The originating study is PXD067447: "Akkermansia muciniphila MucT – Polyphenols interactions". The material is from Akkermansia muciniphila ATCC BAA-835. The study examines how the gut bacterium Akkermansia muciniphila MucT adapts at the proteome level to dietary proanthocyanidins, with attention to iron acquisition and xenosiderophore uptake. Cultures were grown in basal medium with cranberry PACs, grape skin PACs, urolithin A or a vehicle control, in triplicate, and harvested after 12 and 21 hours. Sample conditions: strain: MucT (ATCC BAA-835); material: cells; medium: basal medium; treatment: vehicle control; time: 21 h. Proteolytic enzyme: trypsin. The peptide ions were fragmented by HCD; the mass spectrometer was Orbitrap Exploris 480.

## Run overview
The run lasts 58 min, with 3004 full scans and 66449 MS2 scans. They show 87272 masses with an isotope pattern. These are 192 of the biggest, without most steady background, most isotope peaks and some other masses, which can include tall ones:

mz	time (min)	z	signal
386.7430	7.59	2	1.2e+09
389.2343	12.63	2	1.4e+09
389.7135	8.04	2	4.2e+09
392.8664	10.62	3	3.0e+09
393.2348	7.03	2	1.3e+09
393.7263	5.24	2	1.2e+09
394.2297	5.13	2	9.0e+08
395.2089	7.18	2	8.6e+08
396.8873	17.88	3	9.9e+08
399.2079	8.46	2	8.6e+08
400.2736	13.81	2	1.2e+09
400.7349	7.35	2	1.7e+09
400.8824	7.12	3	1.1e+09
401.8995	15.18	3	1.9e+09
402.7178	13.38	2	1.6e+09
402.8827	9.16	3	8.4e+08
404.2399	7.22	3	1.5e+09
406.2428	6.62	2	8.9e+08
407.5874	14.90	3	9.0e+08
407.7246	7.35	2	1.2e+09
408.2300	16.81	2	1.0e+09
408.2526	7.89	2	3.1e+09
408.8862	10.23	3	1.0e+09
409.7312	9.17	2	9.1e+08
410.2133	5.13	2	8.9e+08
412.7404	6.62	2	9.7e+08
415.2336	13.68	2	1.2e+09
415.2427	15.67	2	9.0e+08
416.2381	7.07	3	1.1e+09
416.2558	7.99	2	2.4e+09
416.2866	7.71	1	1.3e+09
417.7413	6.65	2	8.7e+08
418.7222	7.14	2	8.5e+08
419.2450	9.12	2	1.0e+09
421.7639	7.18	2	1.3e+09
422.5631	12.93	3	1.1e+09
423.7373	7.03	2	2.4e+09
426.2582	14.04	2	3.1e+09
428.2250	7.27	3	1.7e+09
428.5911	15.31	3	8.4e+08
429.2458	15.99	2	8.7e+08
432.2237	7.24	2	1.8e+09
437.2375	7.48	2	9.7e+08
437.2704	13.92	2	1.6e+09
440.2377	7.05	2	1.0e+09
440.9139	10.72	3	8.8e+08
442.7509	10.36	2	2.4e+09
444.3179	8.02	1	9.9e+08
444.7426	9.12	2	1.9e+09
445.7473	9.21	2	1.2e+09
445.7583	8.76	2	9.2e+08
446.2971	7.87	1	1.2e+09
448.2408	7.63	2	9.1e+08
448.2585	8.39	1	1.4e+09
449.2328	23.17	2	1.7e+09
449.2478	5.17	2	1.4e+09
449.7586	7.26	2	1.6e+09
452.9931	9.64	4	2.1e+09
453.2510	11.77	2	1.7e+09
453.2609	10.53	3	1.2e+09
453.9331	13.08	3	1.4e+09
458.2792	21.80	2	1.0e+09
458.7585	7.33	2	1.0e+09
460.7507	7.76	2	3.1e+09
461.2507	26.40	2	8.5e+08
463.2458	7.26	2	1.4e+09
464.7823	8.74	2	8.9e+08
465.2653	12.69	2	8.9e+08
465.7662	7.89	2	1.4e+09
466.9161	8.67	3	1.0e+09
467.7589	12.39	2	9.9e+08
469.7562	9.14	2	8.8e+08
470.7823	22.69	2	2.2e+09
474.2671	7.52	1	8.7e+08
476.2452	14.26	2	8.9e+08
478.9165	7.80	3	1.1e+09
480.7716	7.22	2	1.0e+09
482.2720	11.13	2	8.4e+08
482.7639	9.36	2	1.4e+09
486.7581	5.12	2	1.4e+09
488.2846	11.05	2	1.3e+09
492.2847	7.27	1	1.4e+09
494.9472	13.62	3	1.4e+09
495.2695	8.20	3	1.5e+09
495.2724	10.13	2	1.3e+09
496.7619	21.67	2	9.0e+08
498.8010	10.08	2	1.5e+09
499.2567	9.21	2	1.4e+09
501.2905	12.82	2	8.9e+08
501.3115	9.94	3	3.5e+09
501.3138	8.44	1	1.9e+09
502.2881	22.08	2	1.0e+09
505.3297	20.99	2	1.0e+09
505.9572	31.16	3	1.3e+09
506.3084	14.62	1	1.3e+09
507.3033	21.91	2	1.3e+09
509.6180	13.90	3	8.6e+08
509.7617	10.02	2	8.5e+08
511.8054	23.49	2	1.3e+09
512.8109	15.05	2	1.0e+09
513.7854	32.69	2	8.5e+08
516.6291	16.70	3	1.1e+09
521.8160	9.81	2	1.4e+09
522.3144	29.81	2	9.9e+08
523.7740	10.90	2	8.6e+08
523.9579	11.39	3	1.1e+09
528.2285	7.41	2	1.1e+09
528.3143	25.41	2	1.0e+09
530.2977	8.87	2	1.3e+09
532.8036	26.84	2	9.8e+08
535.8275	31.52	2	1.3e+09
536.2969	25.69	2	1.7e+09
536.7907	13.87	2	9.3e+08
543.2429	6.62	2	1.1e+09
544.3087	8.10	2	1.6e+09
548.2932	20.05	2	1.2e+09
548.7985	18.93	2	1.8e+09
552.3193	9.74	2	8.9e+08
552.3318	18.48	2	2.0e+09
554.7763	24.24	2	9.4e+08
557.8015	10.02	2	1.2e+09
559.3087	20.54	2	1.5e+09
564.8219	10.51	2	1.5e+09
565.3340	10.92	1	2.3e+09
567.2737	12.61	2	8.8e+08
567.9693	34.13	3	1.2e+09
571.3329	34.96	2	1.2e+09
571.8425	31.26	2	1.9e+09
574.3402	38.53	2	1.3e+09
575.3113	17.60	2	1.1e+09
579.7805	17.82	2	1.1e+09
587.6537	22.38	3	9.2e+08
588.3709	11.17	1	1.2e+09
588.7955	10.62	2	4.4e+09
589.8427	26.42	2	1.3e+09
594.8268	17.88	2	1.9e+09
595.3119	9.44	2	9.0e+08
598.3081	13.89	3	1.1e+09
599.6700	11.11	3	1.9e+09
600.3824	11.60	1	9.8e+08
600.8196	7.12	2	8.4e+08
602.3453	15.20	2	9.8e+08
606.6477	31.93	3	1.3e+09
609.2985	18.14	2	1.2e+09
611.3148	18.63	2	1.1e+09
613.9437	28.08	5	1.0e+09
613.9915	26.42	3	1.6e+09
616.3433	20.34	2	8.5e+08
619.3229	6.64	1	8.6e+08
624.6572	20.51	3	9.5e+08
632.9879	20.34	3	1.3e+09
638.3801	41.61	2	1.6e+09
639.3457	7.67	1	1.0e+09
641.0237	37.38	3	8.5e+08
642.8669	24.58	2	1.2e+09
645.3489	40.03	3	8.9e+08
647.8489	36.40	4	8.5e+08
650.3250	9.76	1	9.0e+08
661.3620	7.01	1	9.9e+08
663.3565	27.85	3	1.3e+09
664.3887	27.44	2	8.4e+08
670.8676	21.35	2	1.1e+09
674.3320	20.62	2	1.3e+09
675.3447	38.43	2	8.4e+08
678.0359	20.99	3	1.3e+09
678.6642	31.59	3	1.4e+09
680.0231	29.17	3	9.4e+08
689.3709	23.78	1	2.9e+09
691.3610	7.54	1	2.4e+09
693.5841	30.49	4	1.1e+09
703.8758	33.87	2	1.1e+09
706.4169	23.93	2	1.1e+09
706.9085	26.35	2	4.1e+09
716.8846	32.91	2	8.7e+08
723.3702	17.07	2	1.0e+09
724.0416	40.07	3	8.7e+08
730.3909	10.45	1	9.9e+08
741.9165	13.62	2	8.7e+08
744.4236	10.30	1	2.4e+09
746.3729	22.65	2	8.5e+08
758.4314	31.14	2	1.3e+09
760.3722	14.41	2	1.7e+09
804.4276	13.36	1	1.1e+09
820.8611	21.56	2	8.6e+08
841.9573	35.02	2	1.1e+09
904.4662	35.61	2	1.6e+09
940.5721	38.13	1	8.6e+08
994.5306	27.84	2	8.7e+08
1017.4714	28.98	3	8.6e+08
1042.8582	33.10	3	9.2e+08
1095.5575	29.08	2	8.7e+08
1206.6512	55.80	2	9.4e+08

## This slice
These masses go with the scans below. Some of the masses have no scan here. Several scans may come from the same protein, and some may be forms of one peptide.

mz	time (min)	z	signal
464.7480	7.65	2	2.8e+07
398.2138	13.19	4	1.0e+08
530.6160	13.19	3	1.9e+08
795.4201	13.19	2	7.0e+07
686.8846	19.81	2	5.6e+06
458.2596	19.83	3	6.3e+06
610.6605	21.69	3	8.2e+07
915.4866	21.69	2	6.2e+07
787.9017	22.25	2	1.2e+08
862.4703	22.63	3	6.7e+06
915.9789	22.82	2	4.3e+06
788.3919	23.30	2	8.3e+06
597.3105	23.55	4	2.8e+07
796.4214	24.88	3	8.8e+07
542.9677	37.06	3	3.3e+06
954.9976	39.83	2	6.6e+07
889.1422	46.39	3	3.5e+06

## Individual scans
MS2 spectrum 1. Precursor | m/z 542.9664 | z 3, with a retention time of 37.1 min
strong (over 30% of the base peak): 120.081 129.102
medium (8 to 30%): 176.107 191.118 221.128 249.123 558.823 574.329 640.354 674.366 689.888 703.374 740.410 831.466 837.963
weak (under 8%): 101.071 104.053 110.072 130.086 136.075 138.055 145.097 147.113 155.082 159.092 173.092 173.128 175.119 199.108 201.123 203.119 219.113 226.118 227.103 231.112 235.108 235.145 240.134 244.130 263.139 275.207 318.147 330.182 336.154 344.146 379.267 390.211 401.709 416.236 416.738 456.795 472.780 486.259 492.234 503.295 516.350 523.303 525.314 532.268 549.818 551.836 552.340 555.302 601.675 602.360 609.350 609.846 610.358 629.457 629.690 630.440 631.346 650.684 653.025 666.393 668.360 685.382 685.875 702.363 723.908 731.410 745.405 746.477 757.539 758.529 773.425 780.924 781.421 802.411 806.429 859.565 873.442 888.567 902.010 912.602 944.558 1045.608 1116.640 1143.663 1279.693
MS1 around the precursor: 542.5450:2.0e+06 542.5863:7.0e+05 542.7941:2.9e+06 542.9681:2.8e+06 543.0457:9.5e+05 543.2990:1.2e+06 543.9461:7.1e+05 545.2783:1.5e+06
Best candidate: FTVYATLKEALQSR (prob. 99%)
Protein: ABC transporter related (Amuc_0672, B2UPX4)
Matched peaks: 120.081 is Imm-F, 689.888 is y12^2+, 640.354 is y11^2+, 703.374 is y6, 831.466 is y7, 740.410 is y13^2+, 221.128 is a2, 558.823 is y10^2+, 674.366 is b12-H2O^2+, 249.123 is b2, 574.329 is y5, 231.112 is b2-H2O, 173.128 is internal TV-CO, 1045.608 is y9, 201.123 is internal TV, 944.558 is y8, 523.303 is y9^2+, 1116.640 is y10, 136.075 is Imm-Y, 263.139 is internal VY, 235.145 is internal VY-CO, 472.780 is y8^2+, 503.295 is y4, 336.154 is internal YAT, 631.346 is y11-H2O^2+, 173.092 is internal AT, 175.119 is y1, 390.211 is y3, 318.147 is internal YAT-H2O, 330.182 is b3-H2O, 416.738 is y7^2+ 13C, 731.410 is y13-H2O^2+, 1279.693 is y11, 416.236 is y7^2+, 549.818 is y10-H2O^2+, 235.108 is internal YA, 145.097 is internal AT-CO, 155.082 is internal AT-H2O, 101.071 is Imm-Q

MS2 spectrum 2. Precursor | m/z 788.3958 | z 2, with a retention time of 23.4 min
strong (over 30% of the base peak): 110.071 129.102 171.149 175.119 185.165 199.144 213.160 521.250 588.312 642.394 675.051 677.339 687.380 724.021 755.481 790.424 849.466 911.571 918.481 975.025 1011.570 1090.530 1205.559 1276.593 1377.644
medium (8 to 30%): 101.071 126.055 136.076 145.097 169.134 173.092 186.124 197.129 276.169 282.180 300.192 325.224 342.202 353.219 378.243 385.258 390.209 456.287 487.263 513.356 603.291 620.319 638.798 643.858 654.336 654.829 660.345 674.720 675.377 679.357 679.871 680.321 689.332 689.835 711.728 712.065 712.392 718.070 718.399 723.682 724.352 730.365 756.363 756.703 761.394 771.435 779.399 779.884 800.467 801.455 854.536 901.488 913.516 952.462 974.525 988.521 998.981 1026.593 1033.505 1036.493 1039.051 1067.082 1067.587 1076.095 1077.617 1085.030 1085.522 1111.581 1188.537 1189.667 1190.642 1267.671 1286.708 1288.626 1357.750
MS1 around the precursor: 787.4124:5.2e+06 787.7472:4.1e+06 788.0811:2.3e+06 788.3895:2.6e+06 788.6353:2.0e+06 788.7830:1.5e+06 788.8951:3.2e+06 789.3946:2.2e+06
Best candidate: VVTAN[Deamidated]GDQLGVMNTR (prob. 99%)
Protein: Translation initiation factor IF-3 (infC, B2UMJ5)
Matched peaks: 677.339 is y6, 1205.559 is y11, 171.149 is a2, 199.144 is b2, 1377.644 is y13, 521.250 is y4, 790.424 is y7, 175.119 is y1, 918.481 is y8, 1090.530 is y10, 1276.593 is y12, 390.209 is y3, 300.192 is b3, 779.884 is prec-NH3^2+, 1033.505 is y9, 282.180 is b3-H2O, 101.071 is Imm-Q, 620.319 is y5, 353.219 is b4-H2O, 638.798 is y12^2+, 276.169 is y2, 689.835 is y13^2+ 13C, 689.332 is y13^2+, 1188.537 is y11-NH3, 680.321 is y13-H2O^2+

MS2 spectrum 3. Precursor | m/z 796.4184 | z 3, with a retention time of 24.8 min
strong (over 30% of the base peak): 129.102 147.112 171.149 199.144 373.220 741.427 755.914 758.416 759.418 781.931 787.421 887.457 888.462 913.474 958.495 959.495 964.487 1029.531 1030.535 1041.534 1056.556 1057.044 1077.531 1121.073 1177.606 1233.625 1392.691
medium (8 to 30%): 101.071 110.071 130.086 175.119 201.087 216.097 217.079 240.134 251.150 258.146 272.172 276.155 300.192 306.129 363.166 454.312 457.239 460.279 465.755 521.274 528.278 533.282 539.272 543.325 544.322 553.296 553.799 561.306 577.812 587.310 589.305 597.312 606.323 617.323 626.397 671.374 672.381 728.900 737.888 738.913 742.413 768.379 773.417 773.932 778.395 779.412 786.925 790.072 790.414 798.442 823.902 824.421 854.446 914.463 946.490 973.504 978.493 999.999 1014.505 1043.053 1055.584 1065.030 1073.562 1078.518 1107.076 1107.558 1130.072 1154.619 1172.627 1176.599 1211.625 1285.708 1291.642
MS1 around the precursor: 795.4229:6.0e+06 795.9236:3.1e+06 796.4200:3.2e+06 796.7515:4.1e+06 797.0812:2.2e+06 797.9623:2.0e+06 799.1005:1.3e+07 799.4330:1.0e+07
Best candidate: VRVVTAN[Deamidated]GDQLGVMNTRDALEK (prob. 99%)
Protein: Translation initiation factor IF-3 (infC, B2UMJ5)
Matched peaks: 1121.073 is b21^2+, 129.102 is y1-H2O, 1056.556 is b20^2+, 1233.625 is y11, 913.474 is b9, 1041.534 is b10, 741.427 is b7, 1077.531 is y9, 147.112 is y1, 964.487 is b18^2+, 790.414 is prec-H2O^3+, 778.395 is b15^2+, 823.902 is y15^2+, 946.490 is y8, 1176.599 is y10, 1154.619 is b11, 737.888 is y13^2+, 999.999 is b19^2+, 617.323 is y11^2+, 276.155 is y2, 130.086 is y1-NH3, 1211.625 is b12, 577.812 is b11^2+, 258.146 is y2-H2O, 521.274 is b10^2+, 460.279 is y4, 626.397 is b6, 606.323 is b12^2+, 101.071 is Imm-Q, 454.312 is b4, 539.272 is y9^2+, 457.239 is b9^2+, 300.192 is internal VVT, 798.442 is b8, 597.312 is b12-H2O^2+

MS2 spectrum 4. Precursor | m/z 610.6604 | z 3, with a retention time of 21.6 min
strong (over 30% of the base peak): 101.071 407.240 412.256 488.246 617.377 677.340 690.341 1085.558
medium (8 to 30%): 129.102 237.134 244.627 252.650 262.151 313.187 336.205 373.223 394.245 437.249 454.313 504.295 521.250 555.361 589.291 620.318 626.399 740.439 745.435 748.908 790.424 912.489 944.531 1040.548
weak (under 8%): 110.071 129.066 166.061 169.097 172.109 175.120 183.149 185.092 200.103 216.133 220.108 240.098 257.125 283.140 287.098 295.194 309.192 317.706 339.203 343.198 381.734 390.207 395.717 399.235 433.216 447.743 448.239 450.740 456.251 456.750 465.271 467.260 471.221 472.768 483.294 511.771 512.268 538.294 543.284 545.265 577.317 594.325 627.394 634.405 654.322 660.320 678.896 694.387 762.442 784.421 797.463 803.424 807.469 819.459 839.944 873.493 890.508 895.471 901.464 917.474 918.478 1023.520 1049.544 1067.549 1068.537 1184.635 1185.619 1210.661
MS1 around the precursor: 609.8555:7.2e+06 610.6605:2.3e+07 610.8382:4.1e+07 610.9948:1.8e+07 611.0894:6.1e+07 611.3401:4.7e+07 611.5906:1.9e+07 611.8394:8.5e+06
Compared with scan 2, this peptide measures about 254.18 Da heavier. Recurring here: that scan's y1, y3, y4, y5, y6, y7 and y8.
Best candidate: VRVVTANGDQLGVMNTR (prob. 99%)
Protein: Translation initiation factor IF-3 (infC, B2UMJ5)
Matched peaks: 677.340 is y6, 101.071 is Imm-Q, 521.250 is y4, 790.424 is y7, 912.489 is b9, 1040.548 is b10, 454.313 is b4, 620.318 is y5, 740.439 is b7, 626.399 is b6, 555.361 is b5, 390.207 is y3, 918.478 is y8, 797.463 is b8, 456.750 is b9^2+, 448.239 is b9-NH3^2+, 175.120 is y1, 901.464 is y8-NH3, 1023.520 is b10-NH3, 895.471 is b9-NH3, 577.317 is b11^2+, 512.268 is b10-NH3^2+, 447.743 is b9-H2O^2+, 450.740 is y8-H2O^2+, 1210.661 is b12, 511.771 is b10-H2O^2+, 395.717 is y7^2+, 287.098 is internal NGD, 399.235 is b8^2+
Probably co-isolated: VHVAPLQQAPSKVPANLTTPESR/4 at m/z 610.84, with 237.134 is b2, 262.151 is y2, 336.205 is b3, 407.240 is b4, 488.246 is y4, 504.295 is b5, 589.291 is y5, 617.377 is b6, 690.341 is y6, 745.435 is b7, 803.424 is y7, 873.493 is b8, 917.474 is y8, 944.531 is b9, 1085.558 is y10

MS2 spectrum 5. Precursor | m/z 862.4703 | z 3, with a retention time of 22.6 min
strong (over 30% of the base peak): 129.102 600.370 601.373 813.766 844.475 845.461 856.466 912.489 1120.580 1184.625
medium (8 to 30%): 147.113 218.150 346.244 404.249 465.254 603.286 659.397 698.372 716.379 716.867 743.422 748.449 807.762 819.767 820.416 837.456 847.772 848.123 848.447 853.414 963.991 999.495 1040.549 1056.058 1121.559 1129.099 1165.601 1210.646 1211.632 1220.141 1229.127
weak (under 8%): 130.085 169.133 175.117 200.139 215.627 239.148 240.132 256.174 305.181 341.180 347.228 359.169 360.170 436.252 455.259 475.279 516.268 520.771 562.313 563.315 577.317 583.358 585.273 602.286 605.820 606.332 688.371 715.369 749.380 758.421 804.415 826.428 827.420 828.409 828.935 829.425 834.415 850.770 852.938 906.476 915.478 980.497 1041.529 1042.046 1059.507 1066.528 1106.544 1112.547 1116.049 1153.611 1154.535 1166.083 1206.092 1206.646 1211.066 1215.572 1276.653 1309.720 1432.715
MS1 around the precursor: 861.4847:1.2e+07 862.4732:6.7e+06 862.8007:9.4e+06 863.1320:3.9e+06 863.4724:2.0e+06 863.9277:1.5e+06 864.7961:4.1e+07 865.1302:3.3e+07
Against scan 4, the neutral mass is about 755.43 Da heavier. The peaks in common include that scan's b9, b10, b11^2+ and b12. Moved by the same mass: that scan's y4 to 1276.653 (y11 here).
Best candidate: VRVVTANGDQLGVMNTRDALEKAK (prob. 99%)
Protein: Translation initiation factor IF-3 (infC, B2UMJ5)
Matched peaks: 1120.580 is b21^2+, 856.466 is prec-H2O^3+, 1184.625 is b22^2+, 129.102 is y1-H2O, 912.489 is b9, 837.456 is y15^2+, 218.150 is y2, 1056.058 is b20^2+, 346.244 is y3, 963.991 is b18^2+, 1220.141 is b23^2+, 1040.549 is b10, 1165.601 is y22^2+, 147.113 is y1, 999.495 is b19^2+, 1211.632 is b23-NH3^2+, 1210.646 is b12, 659.397 is y6, 605.820 is b12^2+, 1276.653 is y11, 688.371 is y12^2+, 828.935 is y15-NH3^2+, 200.139 is y2-H2O, 239.148 is b2-NH3, 1066.528 is y20^2+, 520.771 is b10^2+, 475.279 is y4, 906.476 is b17^2+, 577.317 is b11^2+, 130.085 is y1-NH3, 1309.720 is b13, 980.497 is y18^2+, 1153.611 is b11, 256.174 is b2

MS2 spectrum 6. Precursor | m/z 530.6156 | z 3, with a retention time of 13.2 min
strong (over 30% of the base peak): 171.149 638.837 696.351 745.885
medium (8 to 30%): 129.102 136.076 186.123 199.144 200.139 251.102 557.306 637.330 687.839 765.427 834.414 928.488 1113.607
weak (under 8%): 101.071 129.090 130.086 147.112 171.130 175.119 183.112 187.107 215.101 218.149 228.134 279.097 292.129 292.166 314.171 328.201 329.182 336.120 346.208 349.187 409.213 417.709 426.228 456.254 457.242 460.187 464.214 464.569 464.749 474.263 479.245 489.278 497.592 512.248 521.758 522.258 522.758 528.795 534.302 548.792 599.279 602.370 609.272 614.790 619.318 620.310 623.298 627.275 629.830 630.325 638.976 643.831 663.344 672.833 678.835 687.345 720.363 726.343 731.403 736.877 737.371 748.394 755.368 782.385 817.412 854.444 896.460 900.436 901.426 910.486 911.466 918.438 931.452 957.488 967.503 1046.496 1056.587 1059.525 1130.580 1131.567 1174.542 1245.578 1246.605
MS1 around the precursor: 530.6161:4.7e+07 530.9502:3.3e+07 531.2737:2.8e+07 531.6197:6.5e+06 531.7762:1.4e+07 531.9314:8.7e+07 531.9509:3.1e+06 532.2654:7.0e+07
Best candidate: VVDYGKYKYQQAK (prob. 99%)
Protein: Translation initiation factor IF-3 (infC, B2UMJ5)
Matched peaks: 696.351 is y11^2+, 171.149 is a2, 745.885 is y12^2+, 638.837 is y10^2+, 928.488 is y7, 129.102 is y1-H2O, 557.306 is y9^2+, 199.144 is b2, 200.139 is y2-H2O, 186.123 is internal GK, 251.102 is internal DY-CO, 637.330 is y5, 765.427 is y6, 687.839 is y11-NH3^2+, 1113.607 is y9, 136.076 is Imm-Y, 218.149 is y2, 687.345 is y11-H2O^2+, 147.112 is y1, 474.263 is y4, 528.795 is y8^2+, 346.208 is y3, 314.171 is b3, 737.371 is y12-NH3^2+, 130.086 is y1-NH3, 630.325 is y10-NH3^2+, 279.097 is internal DY, 1056.587 is y8, 497.592 is y12^3+, 215.101 is internal VD, 349.187 is internal YGK, 329.182 is y3-NH3, 464.214 is internal DYGK, 512.248 is internal YGKY, 457.242 is y4-NH3, 736.877 is y12-H2O^2+, 911.466 is y7-NH3, 548.792 is y9-NH3^2+, 456.254 is y4-H2O, 464.749 is y7^2+, 336.120 is internal DYG, 187.107 is internal VD-CO, 748.394 is y6-NH3, 464.569 is y11^3+, 292.129 is internal YQ, 101.071 is Imm-Q, 292.166 is internal KY, 426.228 is y10^3+

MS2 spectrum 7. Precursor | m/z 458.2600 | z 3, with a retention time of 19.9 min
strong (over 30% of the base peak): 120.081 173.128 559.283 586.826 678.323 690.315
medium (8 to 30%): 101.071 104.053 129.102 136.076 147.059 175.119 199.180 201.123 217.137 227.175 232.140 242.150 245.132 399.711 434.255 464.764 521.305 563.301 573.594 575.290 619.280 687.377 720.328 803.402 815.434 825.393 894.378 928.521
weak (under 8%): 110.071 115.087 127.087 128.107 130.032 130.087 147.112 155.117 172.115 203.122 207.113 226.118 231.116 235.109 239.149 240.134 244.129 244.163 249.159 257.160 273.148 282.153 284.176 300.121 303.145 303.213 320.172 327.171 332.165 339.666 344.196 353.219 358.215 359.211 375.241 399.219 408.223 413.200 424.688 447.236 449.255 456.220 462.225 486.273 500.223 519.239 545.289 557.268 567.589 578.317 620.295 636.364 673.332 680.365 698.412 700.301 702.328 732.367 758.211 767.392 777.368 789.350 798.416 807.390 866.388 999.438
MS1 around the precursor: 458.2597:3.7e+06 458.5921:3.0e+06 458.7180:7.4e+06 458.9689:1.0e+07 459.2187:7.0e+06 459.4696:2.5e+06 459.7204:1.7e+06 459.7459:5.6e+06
Best candidate: TVMLLQKPTEGR (prob. 99%)
Protein: ABC transporter related (Amuc_0672, B2UPX4)
Matched peaks: 173.128 is a2, 559.283 is y5, 586.826 is y10^2+, 687.377 is y6, 201.123 is b2, 815.434 is y7, 521.305 is y9^2+, 464.764 is y8^2+, 928.521 is y8, 175.119 is y1, 101.071 is Imm-Q, 104.053 is Imm-M, 232.140 is y2, 399.711 is y7-NH3^2+, 344.196 is y6^2+, 358.215 is internal MLL, 399.219 is y7-H2O^2+, 798.416 is y7-NH3, 486.273 is internal MLLQ, 332.165 is b3, 462.225 is y4, 636.364 is y11^2+, 578.317 is y10-NH3^2+, 408.223 is y7^2+

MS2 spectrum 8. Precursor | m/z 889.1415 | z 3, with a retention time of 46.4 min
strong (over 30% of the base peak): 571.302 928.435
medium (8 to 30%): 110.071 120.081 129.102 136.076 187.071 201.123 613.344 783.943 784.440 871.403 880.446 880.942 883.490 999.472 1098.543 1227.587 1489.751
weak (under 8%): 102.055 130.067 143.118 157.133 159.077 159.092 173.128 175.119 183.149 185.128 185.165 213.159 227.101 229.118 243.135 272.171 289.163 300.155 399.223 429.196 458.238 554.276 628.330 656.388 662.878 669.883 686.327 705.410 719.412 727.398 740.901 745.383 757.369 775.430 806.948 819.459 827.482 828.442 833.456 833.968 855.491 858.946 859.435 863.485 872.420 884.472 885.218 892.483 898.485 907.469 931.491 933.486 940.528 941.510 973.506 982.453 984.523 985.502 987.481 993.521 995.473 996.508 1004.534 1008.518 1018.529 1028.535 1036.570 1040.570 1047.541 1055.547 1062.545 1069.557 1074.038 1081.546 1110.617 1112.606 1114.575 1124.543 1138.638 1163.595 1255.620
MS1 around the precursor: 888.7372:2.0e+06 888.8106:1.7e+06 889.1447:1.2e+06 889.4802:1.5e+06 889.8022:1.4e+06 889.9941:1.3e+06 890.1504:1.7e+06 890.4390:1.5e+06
Best candidate: DALEKAKALGLDLVEVAGNADPPVCR as its M+1 isotope (prob. 99%)
Protein: Translation initiation factor IF-3 (infC, B2UMJ5)
Matched peaks: 571.302 is y5, 928.435 is y9, 999.472 is y10, 784.440 is b15^2+ 13C, 613.344 is b12^2+, 1227.587 is y12, 1098.543 is y11, 783.943 is b15^2+, 871.403 is y8, 187.071 is b2, 300.155 is b3, 982.453 is y10-NH3, 229.118 is y4-NH3^2+, 1047.541 is b21^2+, 669.883 is b13^2+, 940.528 is b9, 175.119 is y1, 686.327 is y6, 429.196 is b4, 554.276 is y5-NH3, 719.412 is b14^2+, 628.330 is b6, 757.369 is y7, 159.077 is a2, 102.055 is Imm-E, 399.223 is internal LGLD, 775.430 is b15-NH3^2+

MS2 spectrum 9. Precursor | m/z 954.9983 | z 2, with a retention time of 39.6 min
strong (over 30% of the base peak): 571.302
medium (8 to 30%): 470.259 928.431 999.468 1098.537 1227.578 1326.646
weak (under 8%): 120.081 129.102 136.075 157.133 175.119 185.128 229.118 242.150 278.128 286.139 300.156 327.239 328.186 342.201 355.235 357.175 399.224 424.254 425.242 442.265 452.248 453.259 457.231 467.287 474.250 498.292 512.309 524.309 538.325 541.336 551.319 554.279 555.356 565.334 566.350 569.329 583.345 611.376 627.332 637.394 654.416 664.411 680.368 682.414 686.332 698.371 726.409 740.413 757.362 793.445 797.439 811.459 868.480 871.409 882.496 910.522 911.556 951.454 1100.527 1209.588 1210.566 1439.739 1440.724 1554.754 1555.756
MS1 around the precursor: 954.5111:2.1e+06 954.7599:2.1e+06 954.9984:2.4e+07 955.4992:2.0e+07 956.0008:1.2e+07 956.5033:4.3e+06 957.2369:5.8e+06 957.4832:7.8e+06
Best candidate: ALGLDLVEVAGNADPPVCR (prob. 99%)
Protein: Translation initiation factor IF-3 (infC, B2UMJ5)
Matched peaks: 571.302 is y5, 1227.578 is y12, 999.468 is y10, 928.431 is y9, 470.259 is b5, 1098.537 is y11, 1326.646 is y13, 399.224 is internal LGLD, 583.345 is b6, 242.150 is b3, 811.459 is b8, 682.414 is b7, 452.248 is b5-H2O, 286.139 is internal GLD, 278.128 is y2, 185.128 is b2, 157.133 is a2, 910.522 is b9, 871.409 is y8, 1555.756 is y15 13C, 327.239 is a4, 474.250 is y4, 1554.754 is y15, 554.279 is y5-NH3, 1439.739 is y14, 654.416 is a7, 357.175 is internal EVAG, 175.119 is y1, 686.332 is y6, 442.265 is a5, 565.334 is b6-H2O, 229.118 is internal LD, 757.362 is y7, 342.201 is internal LDL, 793.445 is b8-H2O, 328.186 is internal DLV, 457.231 is internal DLVE, 355.235 is b4, 300.156 is internal EVA

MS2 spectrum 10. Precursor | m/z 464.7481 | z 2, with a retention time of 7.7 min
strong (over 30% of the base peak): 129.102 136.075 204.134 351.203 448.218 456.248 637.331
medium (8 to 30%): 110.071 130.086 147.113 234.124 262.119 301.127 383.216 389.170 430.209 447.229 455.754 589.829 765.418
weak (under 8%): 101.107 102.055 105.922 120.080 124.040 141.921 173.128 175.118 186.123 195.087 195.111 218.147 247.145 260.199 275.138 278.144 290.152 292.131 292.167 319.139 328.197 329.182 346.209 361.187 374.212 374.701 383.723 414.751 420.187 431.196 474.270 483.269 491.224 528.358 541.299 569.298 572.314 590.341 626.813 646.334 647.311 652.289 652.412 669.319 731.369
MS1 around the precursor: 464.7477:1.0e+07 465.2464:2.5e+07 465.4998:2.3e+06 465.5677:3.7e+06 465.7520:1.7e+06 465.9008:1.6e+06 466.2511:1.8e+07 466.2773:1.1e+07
Relative to scan 6, the neutral mass is about 661.34 Da lighter. The peaks in common include scan 6's y1, y2, y3, y4, y5 and y6.
Best candidate: YKYQQAK (prob. 99%)
Protein: Translation initiation factor IF-3 (infC, B2UMJ5)
Matched peaks: 129.102 is y1-H2O, 637.331 is y5, 136.075 is Imm-Y, 147.113 is y1, 383.216 is y6^2+, 765.418 is y6, 130.086 is y1-NH3, 474.270 is y4, 374.701 is y6-NH3^2+, 275.138 is b2-NH3, 292.167 is b2, 346.209 is y3, 329.182 is y3-NH3, 420.187 is internal YQQ, 328.197 is y3-H2O, 491.224 is internal YQQA, 218.147 is y2, 101.107 is Imm-K

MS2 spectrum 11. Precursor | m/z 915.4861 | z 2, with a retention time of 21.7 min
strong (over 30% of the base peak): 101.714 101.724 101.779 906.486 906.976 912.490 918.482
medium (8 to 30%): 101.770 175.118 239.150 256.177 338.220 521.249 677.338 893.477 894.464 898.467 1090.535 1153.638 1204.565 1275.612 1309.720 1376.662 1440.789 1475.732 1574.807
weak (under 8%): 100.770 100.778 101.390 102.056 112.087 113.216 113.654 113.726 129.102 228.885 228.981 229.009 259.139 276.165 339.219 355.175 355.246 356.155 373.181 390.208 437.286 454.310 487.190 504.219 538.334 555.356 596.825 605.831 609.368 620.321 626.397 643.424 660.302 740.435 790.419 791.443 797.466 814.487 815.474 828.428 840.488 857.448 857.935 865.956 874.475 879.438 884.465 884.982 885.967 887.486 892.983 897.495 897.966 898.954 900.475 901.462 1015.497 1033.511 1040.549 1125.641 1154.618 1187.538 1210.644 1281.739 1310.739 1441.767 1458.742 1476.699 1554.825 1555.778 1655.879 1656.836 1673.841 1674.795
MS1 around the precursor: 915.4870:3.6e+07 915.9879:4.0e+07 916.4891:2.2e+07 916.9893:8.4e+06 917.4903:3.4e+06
The same neutral mass as scan 4, at another charge and at about the same time. Shared peaks include scan 4's b12, y1, y3, y4, y5, y6, y7 and y8.
Best candidate: VRVVTANGDQLGVMNTR (prob. 99%)
Protein: Translation initiation factor IF-3 (infC, B2UMJ5)
Matched peaks: 912.490 is b9, 918.482 is y8, 906.976 is prec-NH3^2+, 906.486 is prec-H2O^2+, 1376.662 is y13, 239.150 is b2-NH3, 1574.807 is y15, 175.118 is y1, 338.220 is b3-NH3, 1309.720 is b13, 1275.612 is y12, 1204.565 is y11, 894.464 is b9-H2O, 677.338 is y6, 1090.535 is y10, 1475.732 is y14, 1153.638 is b11, 521.249 is y4, 1440.789 is b14, 256.177 is b2, 901.462 is y8-NH3, 373.181 is y3-NH3, 1210.644 is b12, 1040.549 is b10, 790.419 is y7, 504.219 is y4-NH3, 1655.879 is b16, 1187.538 is y11-NH3, 740.435 is b7, 276.165 is y2, 437.286 is b4-NH3, 390.208 is y3, 454.310 is b4, 857.448 is y16-NH3^2+, 626.397 is b6, 1125.641 is a11, 1015.497 is y9-H2O, 900.475 is y8-H2O, 1554.825 is b15, 259.139 is y2-NH3, 865.956 is y16^2+, 555.356 is b5, 355.246 is b3, 605.831 is b12^2+, 1033.511 is y9, 660.302 is y6-NH3, 797.466 is b8, 620.321 is y5, 538.334 is b5-NH3, 112.087 is Imm-R-NH3, 596.825 is b12-H2O^2+, 609.368 is b6-NH3, 828.428 is b16^2+

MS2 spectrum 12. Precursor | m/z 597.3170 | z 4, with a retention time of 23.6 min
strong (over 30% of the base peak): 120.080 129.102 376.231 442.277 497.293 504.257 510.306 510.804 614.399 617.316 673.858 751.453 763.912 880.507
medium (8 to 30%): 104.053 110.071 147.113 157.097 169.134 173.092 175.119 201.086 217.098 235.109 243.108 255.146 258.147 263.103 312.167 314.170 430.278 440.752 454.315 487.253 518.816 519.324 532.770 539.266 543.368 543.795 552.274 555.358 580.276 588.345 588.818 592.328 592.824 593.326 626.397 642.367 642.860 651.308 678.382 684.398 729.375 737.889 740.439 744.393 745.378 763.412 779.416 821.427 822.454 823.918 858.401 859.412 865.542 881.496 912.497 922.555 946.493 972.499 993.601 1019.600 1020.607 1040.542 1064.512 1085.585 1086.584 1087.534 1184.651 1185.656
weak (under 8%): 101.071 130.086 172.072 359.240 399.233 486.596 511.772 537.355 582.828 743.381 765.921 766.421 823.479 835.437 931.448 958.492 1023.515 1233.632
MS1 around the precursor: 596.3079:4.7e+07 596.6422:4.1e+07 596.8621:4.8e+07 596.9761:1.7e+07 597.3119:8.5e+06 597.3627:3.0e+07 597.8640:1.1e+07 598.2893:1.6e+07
Relative to scan 3, the neutral mass is about 0.99 Da lighter. Shared peaks include that scan's b6, y1, y8, y9^2+, y11, y11^2+, y13^2+ and y15^2+. Shifted by that mass: scan 3's b7 to 740.439, b9 to 912.497, b10 to 1040.542.
Best candidate: VRVVTANGDQLGVMNTRDALEK (prob. 99%)
Protein: Translation initiation factor IF-3 (infC, B2UMJ5)
Matched peaks: 120.080 is b2-NH3^2+, 617.316 is y11^2+, 129.102 is y1-H2O, 673.858 is y12^2+, 729.375 is y13-NH3^2+, 626.397 is b6, 539.266 is y9^2+, 454.315 is b4, 555.358 is b5, 912.497 is b9, 147.113 is y1, 737.889 is y13^2+, 740.439 is b7, 592.824 is prec-H2O^4+, 946.493 is y8, 243.108 is internal ANG, 823.918 is y15^2+, 104.053 is Imm-M, 1040.542 is b10, 258.147 is y2-H2O, 1233.632 is y11, 399.233 is b8^2+, 537.355 is b5-H2O, 130.086 is y1-NH3, 511.772 is b10-H2O^2+, 101.071 is Imm-Q, 1023.515 is b10-NH3
Probably co-isolated: AELEHALALAR/2 at m/z 597.34, with 175.119 is y1, 201.086 is b2, 314.170 is b3, 359.240 is y3, 430.278 is y4, 580.276 is b5, 614.399 is y6, 651.308 is b6, 751.453 is y7

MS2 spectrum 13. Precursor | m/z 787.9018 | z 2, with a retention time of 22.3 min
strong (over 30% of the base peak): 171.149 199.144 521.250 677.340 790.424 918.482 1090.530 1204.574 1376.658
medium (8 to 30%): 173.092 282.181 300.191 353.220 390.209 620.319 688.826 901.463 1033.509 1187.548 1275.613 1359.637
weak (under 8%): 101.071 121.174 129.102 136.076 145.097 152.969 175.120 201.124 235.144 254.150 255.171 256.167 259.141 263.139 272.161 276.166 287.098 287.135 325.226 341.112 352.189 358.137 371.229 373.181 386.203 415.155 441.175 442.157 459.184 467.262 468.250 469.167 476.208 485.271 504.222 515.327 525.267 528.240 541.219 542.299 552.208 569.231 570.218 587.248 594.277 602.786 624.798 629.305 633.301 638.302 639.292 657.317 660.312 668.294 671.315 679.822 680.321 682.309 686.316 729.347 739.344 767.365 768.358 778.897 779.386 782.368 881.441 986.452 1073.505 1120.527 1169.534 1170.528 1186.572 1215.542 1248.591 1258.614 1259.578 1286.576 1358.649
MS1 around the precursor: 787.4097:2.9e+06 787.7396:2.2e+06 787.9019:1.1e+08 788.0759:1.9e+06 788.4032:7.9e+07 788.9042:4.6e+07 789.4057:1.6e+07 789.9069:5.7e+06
Against scan 2, the neutral mass is about 0.99 Da lighter. Recurring here: scan 2's y3, y4, y5, y6, y7, y8, y9 and y10. Shifted by that mass, divided by the ion's charge: scan 2's y11 to 1204.574, y12 to 1275.613, y13 to 1376.658, y13^2+ to 688.826.
Best candidate: VVTANGDQLGVMNTR (prob. 99%)
Protein: Translation initiation factor IF-3 (infC, B2UMJ5)
Matched peaks: 677.340 is y6, 1204.574 is y11, 1090.530 is y10, 1376.658 is y13, 521.250 is y4, 171.149 is a2, 199.144 is b2, 790.424 is y7, 918.482 is y8, 1275.613 is y12, 1033.509 is y9, 300.191 is b3, 390.209 is y3, 282.181 is b3-H2O, 353.220 is b4-H2O, 620.319 is y5, 688.826 is y13^2+, 1359.637 is y13-NH3, 901.463 is y8-NH3, 1187.548 is y11-NH3, 173.092 is internal TA, 680.321 is y13-NH3^2+, 276.166 is y2, 778.897 is prec-H2O^2+, 287.135 is internal TAN, 386.203 is internal VTAN, 175.120 is y1, 145.097 is internal TA-CO, 371.229 is b4, 679.822 is y13-H2O^2+, 660.312 is y6-NH3, 201.124 is internal VT, 287.098 is internal NGD, 1073.505 is y10-NH3, 779.386 is prec-NH3^2+, 525.267 is b6-NH3, 594.277 is y11-NH3^2+, 657.317 is b7, 415.155 is internal NGDQ, 602.786 is y11^2+, 358.137 is internal ANGD, 101.071 is Imm-Q, 373.181 is y3-NH3, 272.161 is internal VTA, 485.271 is b5, 1186.572 is y11-H2O, 1358.649 is y13-H2O, 468.250 is b5-NH3, 881.441 is b9-NH3, 768.358 is b8-NH3, 504.222 is y4-NH3, 629.305 is y12-H2O^2+, 259.141 is y2-NH3, 767.365 is b8-H2O, 467.262 is b5-H2O, 254.150 is internal VTA-H2O

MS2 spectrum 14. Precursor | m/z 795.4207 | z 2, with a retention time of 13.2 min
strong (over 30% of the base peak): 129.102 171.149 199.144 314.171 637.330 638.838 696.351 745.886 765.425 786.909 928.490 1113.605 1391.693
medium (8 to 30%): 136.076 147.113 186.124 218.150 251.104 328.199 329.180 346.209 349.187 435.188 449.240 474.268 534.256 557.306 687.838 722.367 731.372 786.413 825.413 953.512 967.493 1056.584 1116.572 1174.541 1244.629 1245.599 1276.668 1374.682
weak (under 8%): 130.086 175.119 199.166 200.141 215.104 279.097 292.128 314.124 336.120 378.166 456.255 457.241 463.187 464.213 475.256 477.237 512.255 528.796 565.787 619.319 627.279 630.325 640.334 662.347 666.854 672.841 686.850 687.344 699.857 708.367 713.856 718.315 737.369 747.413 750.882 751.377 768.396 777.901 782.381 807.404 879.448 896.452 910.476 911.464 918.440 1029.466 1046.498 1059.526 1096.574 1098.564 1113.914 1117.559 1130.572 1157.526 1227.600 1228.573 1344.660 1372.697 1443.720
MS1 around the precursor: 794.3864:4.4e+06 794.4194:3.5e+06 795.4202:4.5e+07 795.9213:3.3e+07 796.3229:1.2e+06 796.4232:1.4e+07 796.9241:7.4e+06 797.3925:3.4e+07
The same neutral mass as scan 6, at another charge and at about the same time. Recurring here: that scan's y7, y8, y8^2+, y9, y9^2+, y10^2+, y11^2+ and y12^2+.
Best candidate: VVDYGKYKYQQAK (prob. 99%)
Protein: Translation initiation factor IF-3 (infC, B2UMJ5)
Matched peaks: 638.838 is y10^2+, 696.351 is y11^2+, 171.149 is a2, 314.171 is b3, 928.490 is y7, 1113.605 is y9, 1391.693 is y11, 637.330 is y5, 745.886 is y12^2+, 765.425 is y6, 199.144 is b2, 786.909 is prec-NH3^2+, 129.102 is y1-H2O, 557.306 is y9^2+, 786.413 is prec-H2O^2+, 218.150 is y2, 825.413 is b7, 1276.668 is y10, 1056.584 is y8, 186.124 is internal GK, 474.268 is y4, 346.209 is y3, 687.838 is y11-NH3^2+, 449.240 is a4, 147.113 is y1, 329.180 is y3-NH3, 136.076 is Imm-Y, 251.104 is internal DY-CO, 722.367 is b12^2+, 1244.629 is b10, 328.199 is y3-H2O, 435.188 is internal VDYG, 1116.572 is b9, 534.256 is b5, 953.512 is b8, 349.187 is internal YGK, 477.237 is b4, 1372.697 is b11, 457.241 is y4-NH3, 630.325 is y10-NH3^2+, 1098.564 is b9-H2O, 807.404 is b7-H2O, 662.347 is b6, 336.120 is internal DYG, 456.255 is y4-H2O, 687.344 is y11-H2O^2+, 1096.574 is y9-NH3, 911.464 is y7-NH3, 464.213 is internal DYGK, 686.850 is b11^2+, 713.856 is b12-NH3^2+, 1227.600 is b10-NH3, 279.097 is internal DY, 528.796 is y8^2+, 130.086 is y1-NH3, 378.166 is internal VDY, 292.128 is internal YQ, 200.141 is y2-H2O, 737.369 is y12-NH3^2+, 1443.720 is b12, 215.104 is internal VD

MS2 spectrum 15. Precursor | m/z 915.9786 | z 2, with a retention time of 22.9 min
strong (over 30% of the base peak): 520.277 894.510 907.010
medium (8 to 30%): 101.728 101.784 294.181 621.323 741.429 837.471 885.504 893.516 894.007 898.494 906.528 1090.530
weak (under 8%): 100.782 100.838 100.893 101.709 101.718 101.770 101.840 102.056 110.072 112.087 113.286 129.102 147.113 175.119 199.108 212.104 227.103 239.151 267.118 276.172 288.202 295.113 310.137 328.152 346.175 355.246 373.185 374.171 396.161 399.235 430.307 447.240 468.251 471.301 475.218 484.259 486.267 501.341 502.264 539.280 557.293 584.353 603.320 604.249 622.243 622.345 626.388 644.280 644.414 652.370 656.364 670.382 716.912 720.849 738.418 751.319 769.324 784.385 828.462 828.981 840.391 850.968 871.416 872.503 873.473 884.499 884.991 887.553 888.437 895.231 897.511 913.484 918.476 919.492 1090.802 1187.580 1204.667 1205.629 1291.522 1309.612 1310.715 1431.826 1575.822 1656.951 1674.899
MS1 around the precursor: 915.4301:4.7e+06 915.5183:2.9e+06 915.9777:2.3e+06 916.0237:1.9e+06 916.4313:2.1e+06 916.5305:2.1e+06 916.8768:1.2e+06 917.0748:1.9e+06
Against scan 4, the neutral mass is about 0.98 Da heavier. Recurring here: scan 4's b6, y1 and y8. Shifted by that mass: that scan's b7 to 741.429, b9 to 913.484.
Best candidate: VRVVTAN[Deamidated]GDQLGVMNTR (prob. 70%)
Protein: Translation initiation factor IF-3 (infC, B2UMJ5), if the peptide is right
Matched peaks: 741.429 is b7, 1090.530 is y10, 918.476 is y8, 913.484 is b9, 175.119 is y1, 626.388 is b6, 276.172 is y2, 1310.715 is b13, 239.151 is b2-NH3, 373.185 is y3-NH3, 112.087 is Imm-R-NH3, 355.246 is b3

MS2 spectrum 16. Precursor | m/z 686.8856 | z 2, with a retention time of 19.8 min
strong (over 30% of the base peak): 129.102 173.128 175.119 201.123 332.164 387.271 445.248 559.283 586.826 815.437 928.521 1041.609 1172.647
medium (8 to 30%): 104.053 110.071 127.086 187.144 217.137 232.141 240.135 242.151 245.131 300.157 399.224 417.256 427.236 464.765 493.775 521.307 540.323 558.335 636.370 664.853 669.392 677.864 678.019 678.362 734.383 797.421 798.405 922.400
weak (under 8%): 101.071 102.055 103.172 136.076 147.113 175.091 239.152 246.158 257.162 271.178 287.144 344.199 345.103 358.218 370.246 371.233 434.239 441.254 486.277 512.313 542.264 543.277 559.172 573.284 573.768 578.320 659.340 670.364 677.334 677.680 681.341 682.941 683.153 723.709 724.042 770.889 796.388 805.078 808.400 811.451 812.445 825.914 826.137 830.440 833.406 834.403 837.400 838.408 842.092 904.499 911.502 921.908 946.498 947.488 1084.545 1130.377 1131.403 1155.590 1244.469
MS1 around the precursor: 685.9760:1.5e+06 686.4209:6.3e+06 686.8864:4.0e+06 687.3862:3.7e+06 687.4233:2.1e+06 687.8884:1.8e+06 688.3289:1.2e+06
The same neutral mass as scan 7, in a different charge state and at about the same time. Shared peaks include that scan's y1, y2, y5, y7, y8, y8^2+, y9^2+ and y10^2+.
Best candidate: TVMLLQKPTEGR (prob. 99%)
Protein: ABC transporter related (Amuc_0672, B2UPX4)
Matched peaks: 559.283 is y5, 928.521 is y8, 815.437 is y7, 332.164 is b3, 586.826 is y10^2+, 201.123 is b2, 173.128 is a2, 1172.647 is y10, 1041.609 is y9, 445.248 is b4, 175.119 is y1, 521.307 is y9^2+, 232.141 is y2, 798.405 is y7-NH3, 464.765 is y8^2+, 104.053 is Imm-M, 245.131 is internal ML, 558.335 is b5, 540.323 is b5-H2O, 797.421 is y7-H2O, 217.137 is internal ML-CO, 417.256 is a4, 427.236 is b4-H2O, 242.151 is internal LQ, 911.502 is y8-NH3, 101.071 is Imm-Q, 257.162 is internal QK, 486.277 is internal MLLQ, 358.218 is internal MLL, 102.055 is Imm-E, 370.246 is internal LQK, 344.199 is internal VML

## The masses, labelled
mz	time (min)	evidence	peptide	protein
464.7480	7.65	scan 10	YKYQQAK	infC
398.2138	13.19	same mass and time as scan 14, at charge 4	VVDYGKYKYQQAK	infC
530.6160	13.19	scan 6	VVDYGKYKYQQAK	infC
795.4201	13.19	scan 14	VVDYGKYKYQQAK	infC
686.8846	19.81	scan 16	TVMLLQKPTEGR	ABC transporter related (B2UPX4)
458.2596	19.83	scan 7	TVMLLQKPTEGR	ABC transporter related (B2UPX4)
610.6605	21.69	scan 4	VRVVTANGDQLGVMNTR	infC
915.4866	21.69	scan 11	VRVVTANGDQLGVMNTR	infC
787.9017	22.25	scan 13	VVTANGDQLGVMNTR	infC
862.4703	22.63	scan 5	VRVVTANGDQLGVMNTRDALEKAK	infC
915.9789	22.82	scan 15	VRVVTAN[Deamidated]GDQLGVMNTR (uncertain)	infC, if the peptide is right
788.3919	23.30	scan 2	VVTAN[Deamidated]GDQLGVMNTR	infC
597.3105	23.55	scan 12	VRVVTANGDQLGVMNTRDALEK	infC
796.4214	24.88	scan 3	VRVVTAN[Deamidated]GDQLGVMNTRDALEK	infC
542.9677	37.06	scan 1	FTVYATLKEALQSR	ABC transporter related (B2UPX4)
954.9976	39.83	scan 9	ALGLDLVEVAGNADPPVCR	infC
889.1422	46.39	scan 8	DALEKAKALGLDLVEVAGNADPPVCR as its M+1 isotope	infC

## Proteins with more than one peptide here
- Scans 1, 7 and 16: 2 peptides of ABC transporter related (Amuc_0672, B2UPX4). These scans cover residues 60-71 and 109-122 of its 261 residues.
- Scans 2, 3, 4, 5, 6, 8, 9, 10, 11, 12, 13 and 14: 8 peptides of Translation initiation factor IF-3 (infC, B2UMJ5). These scans cover residues 32-87 of its 212 residues. Scan 15 may belong here too.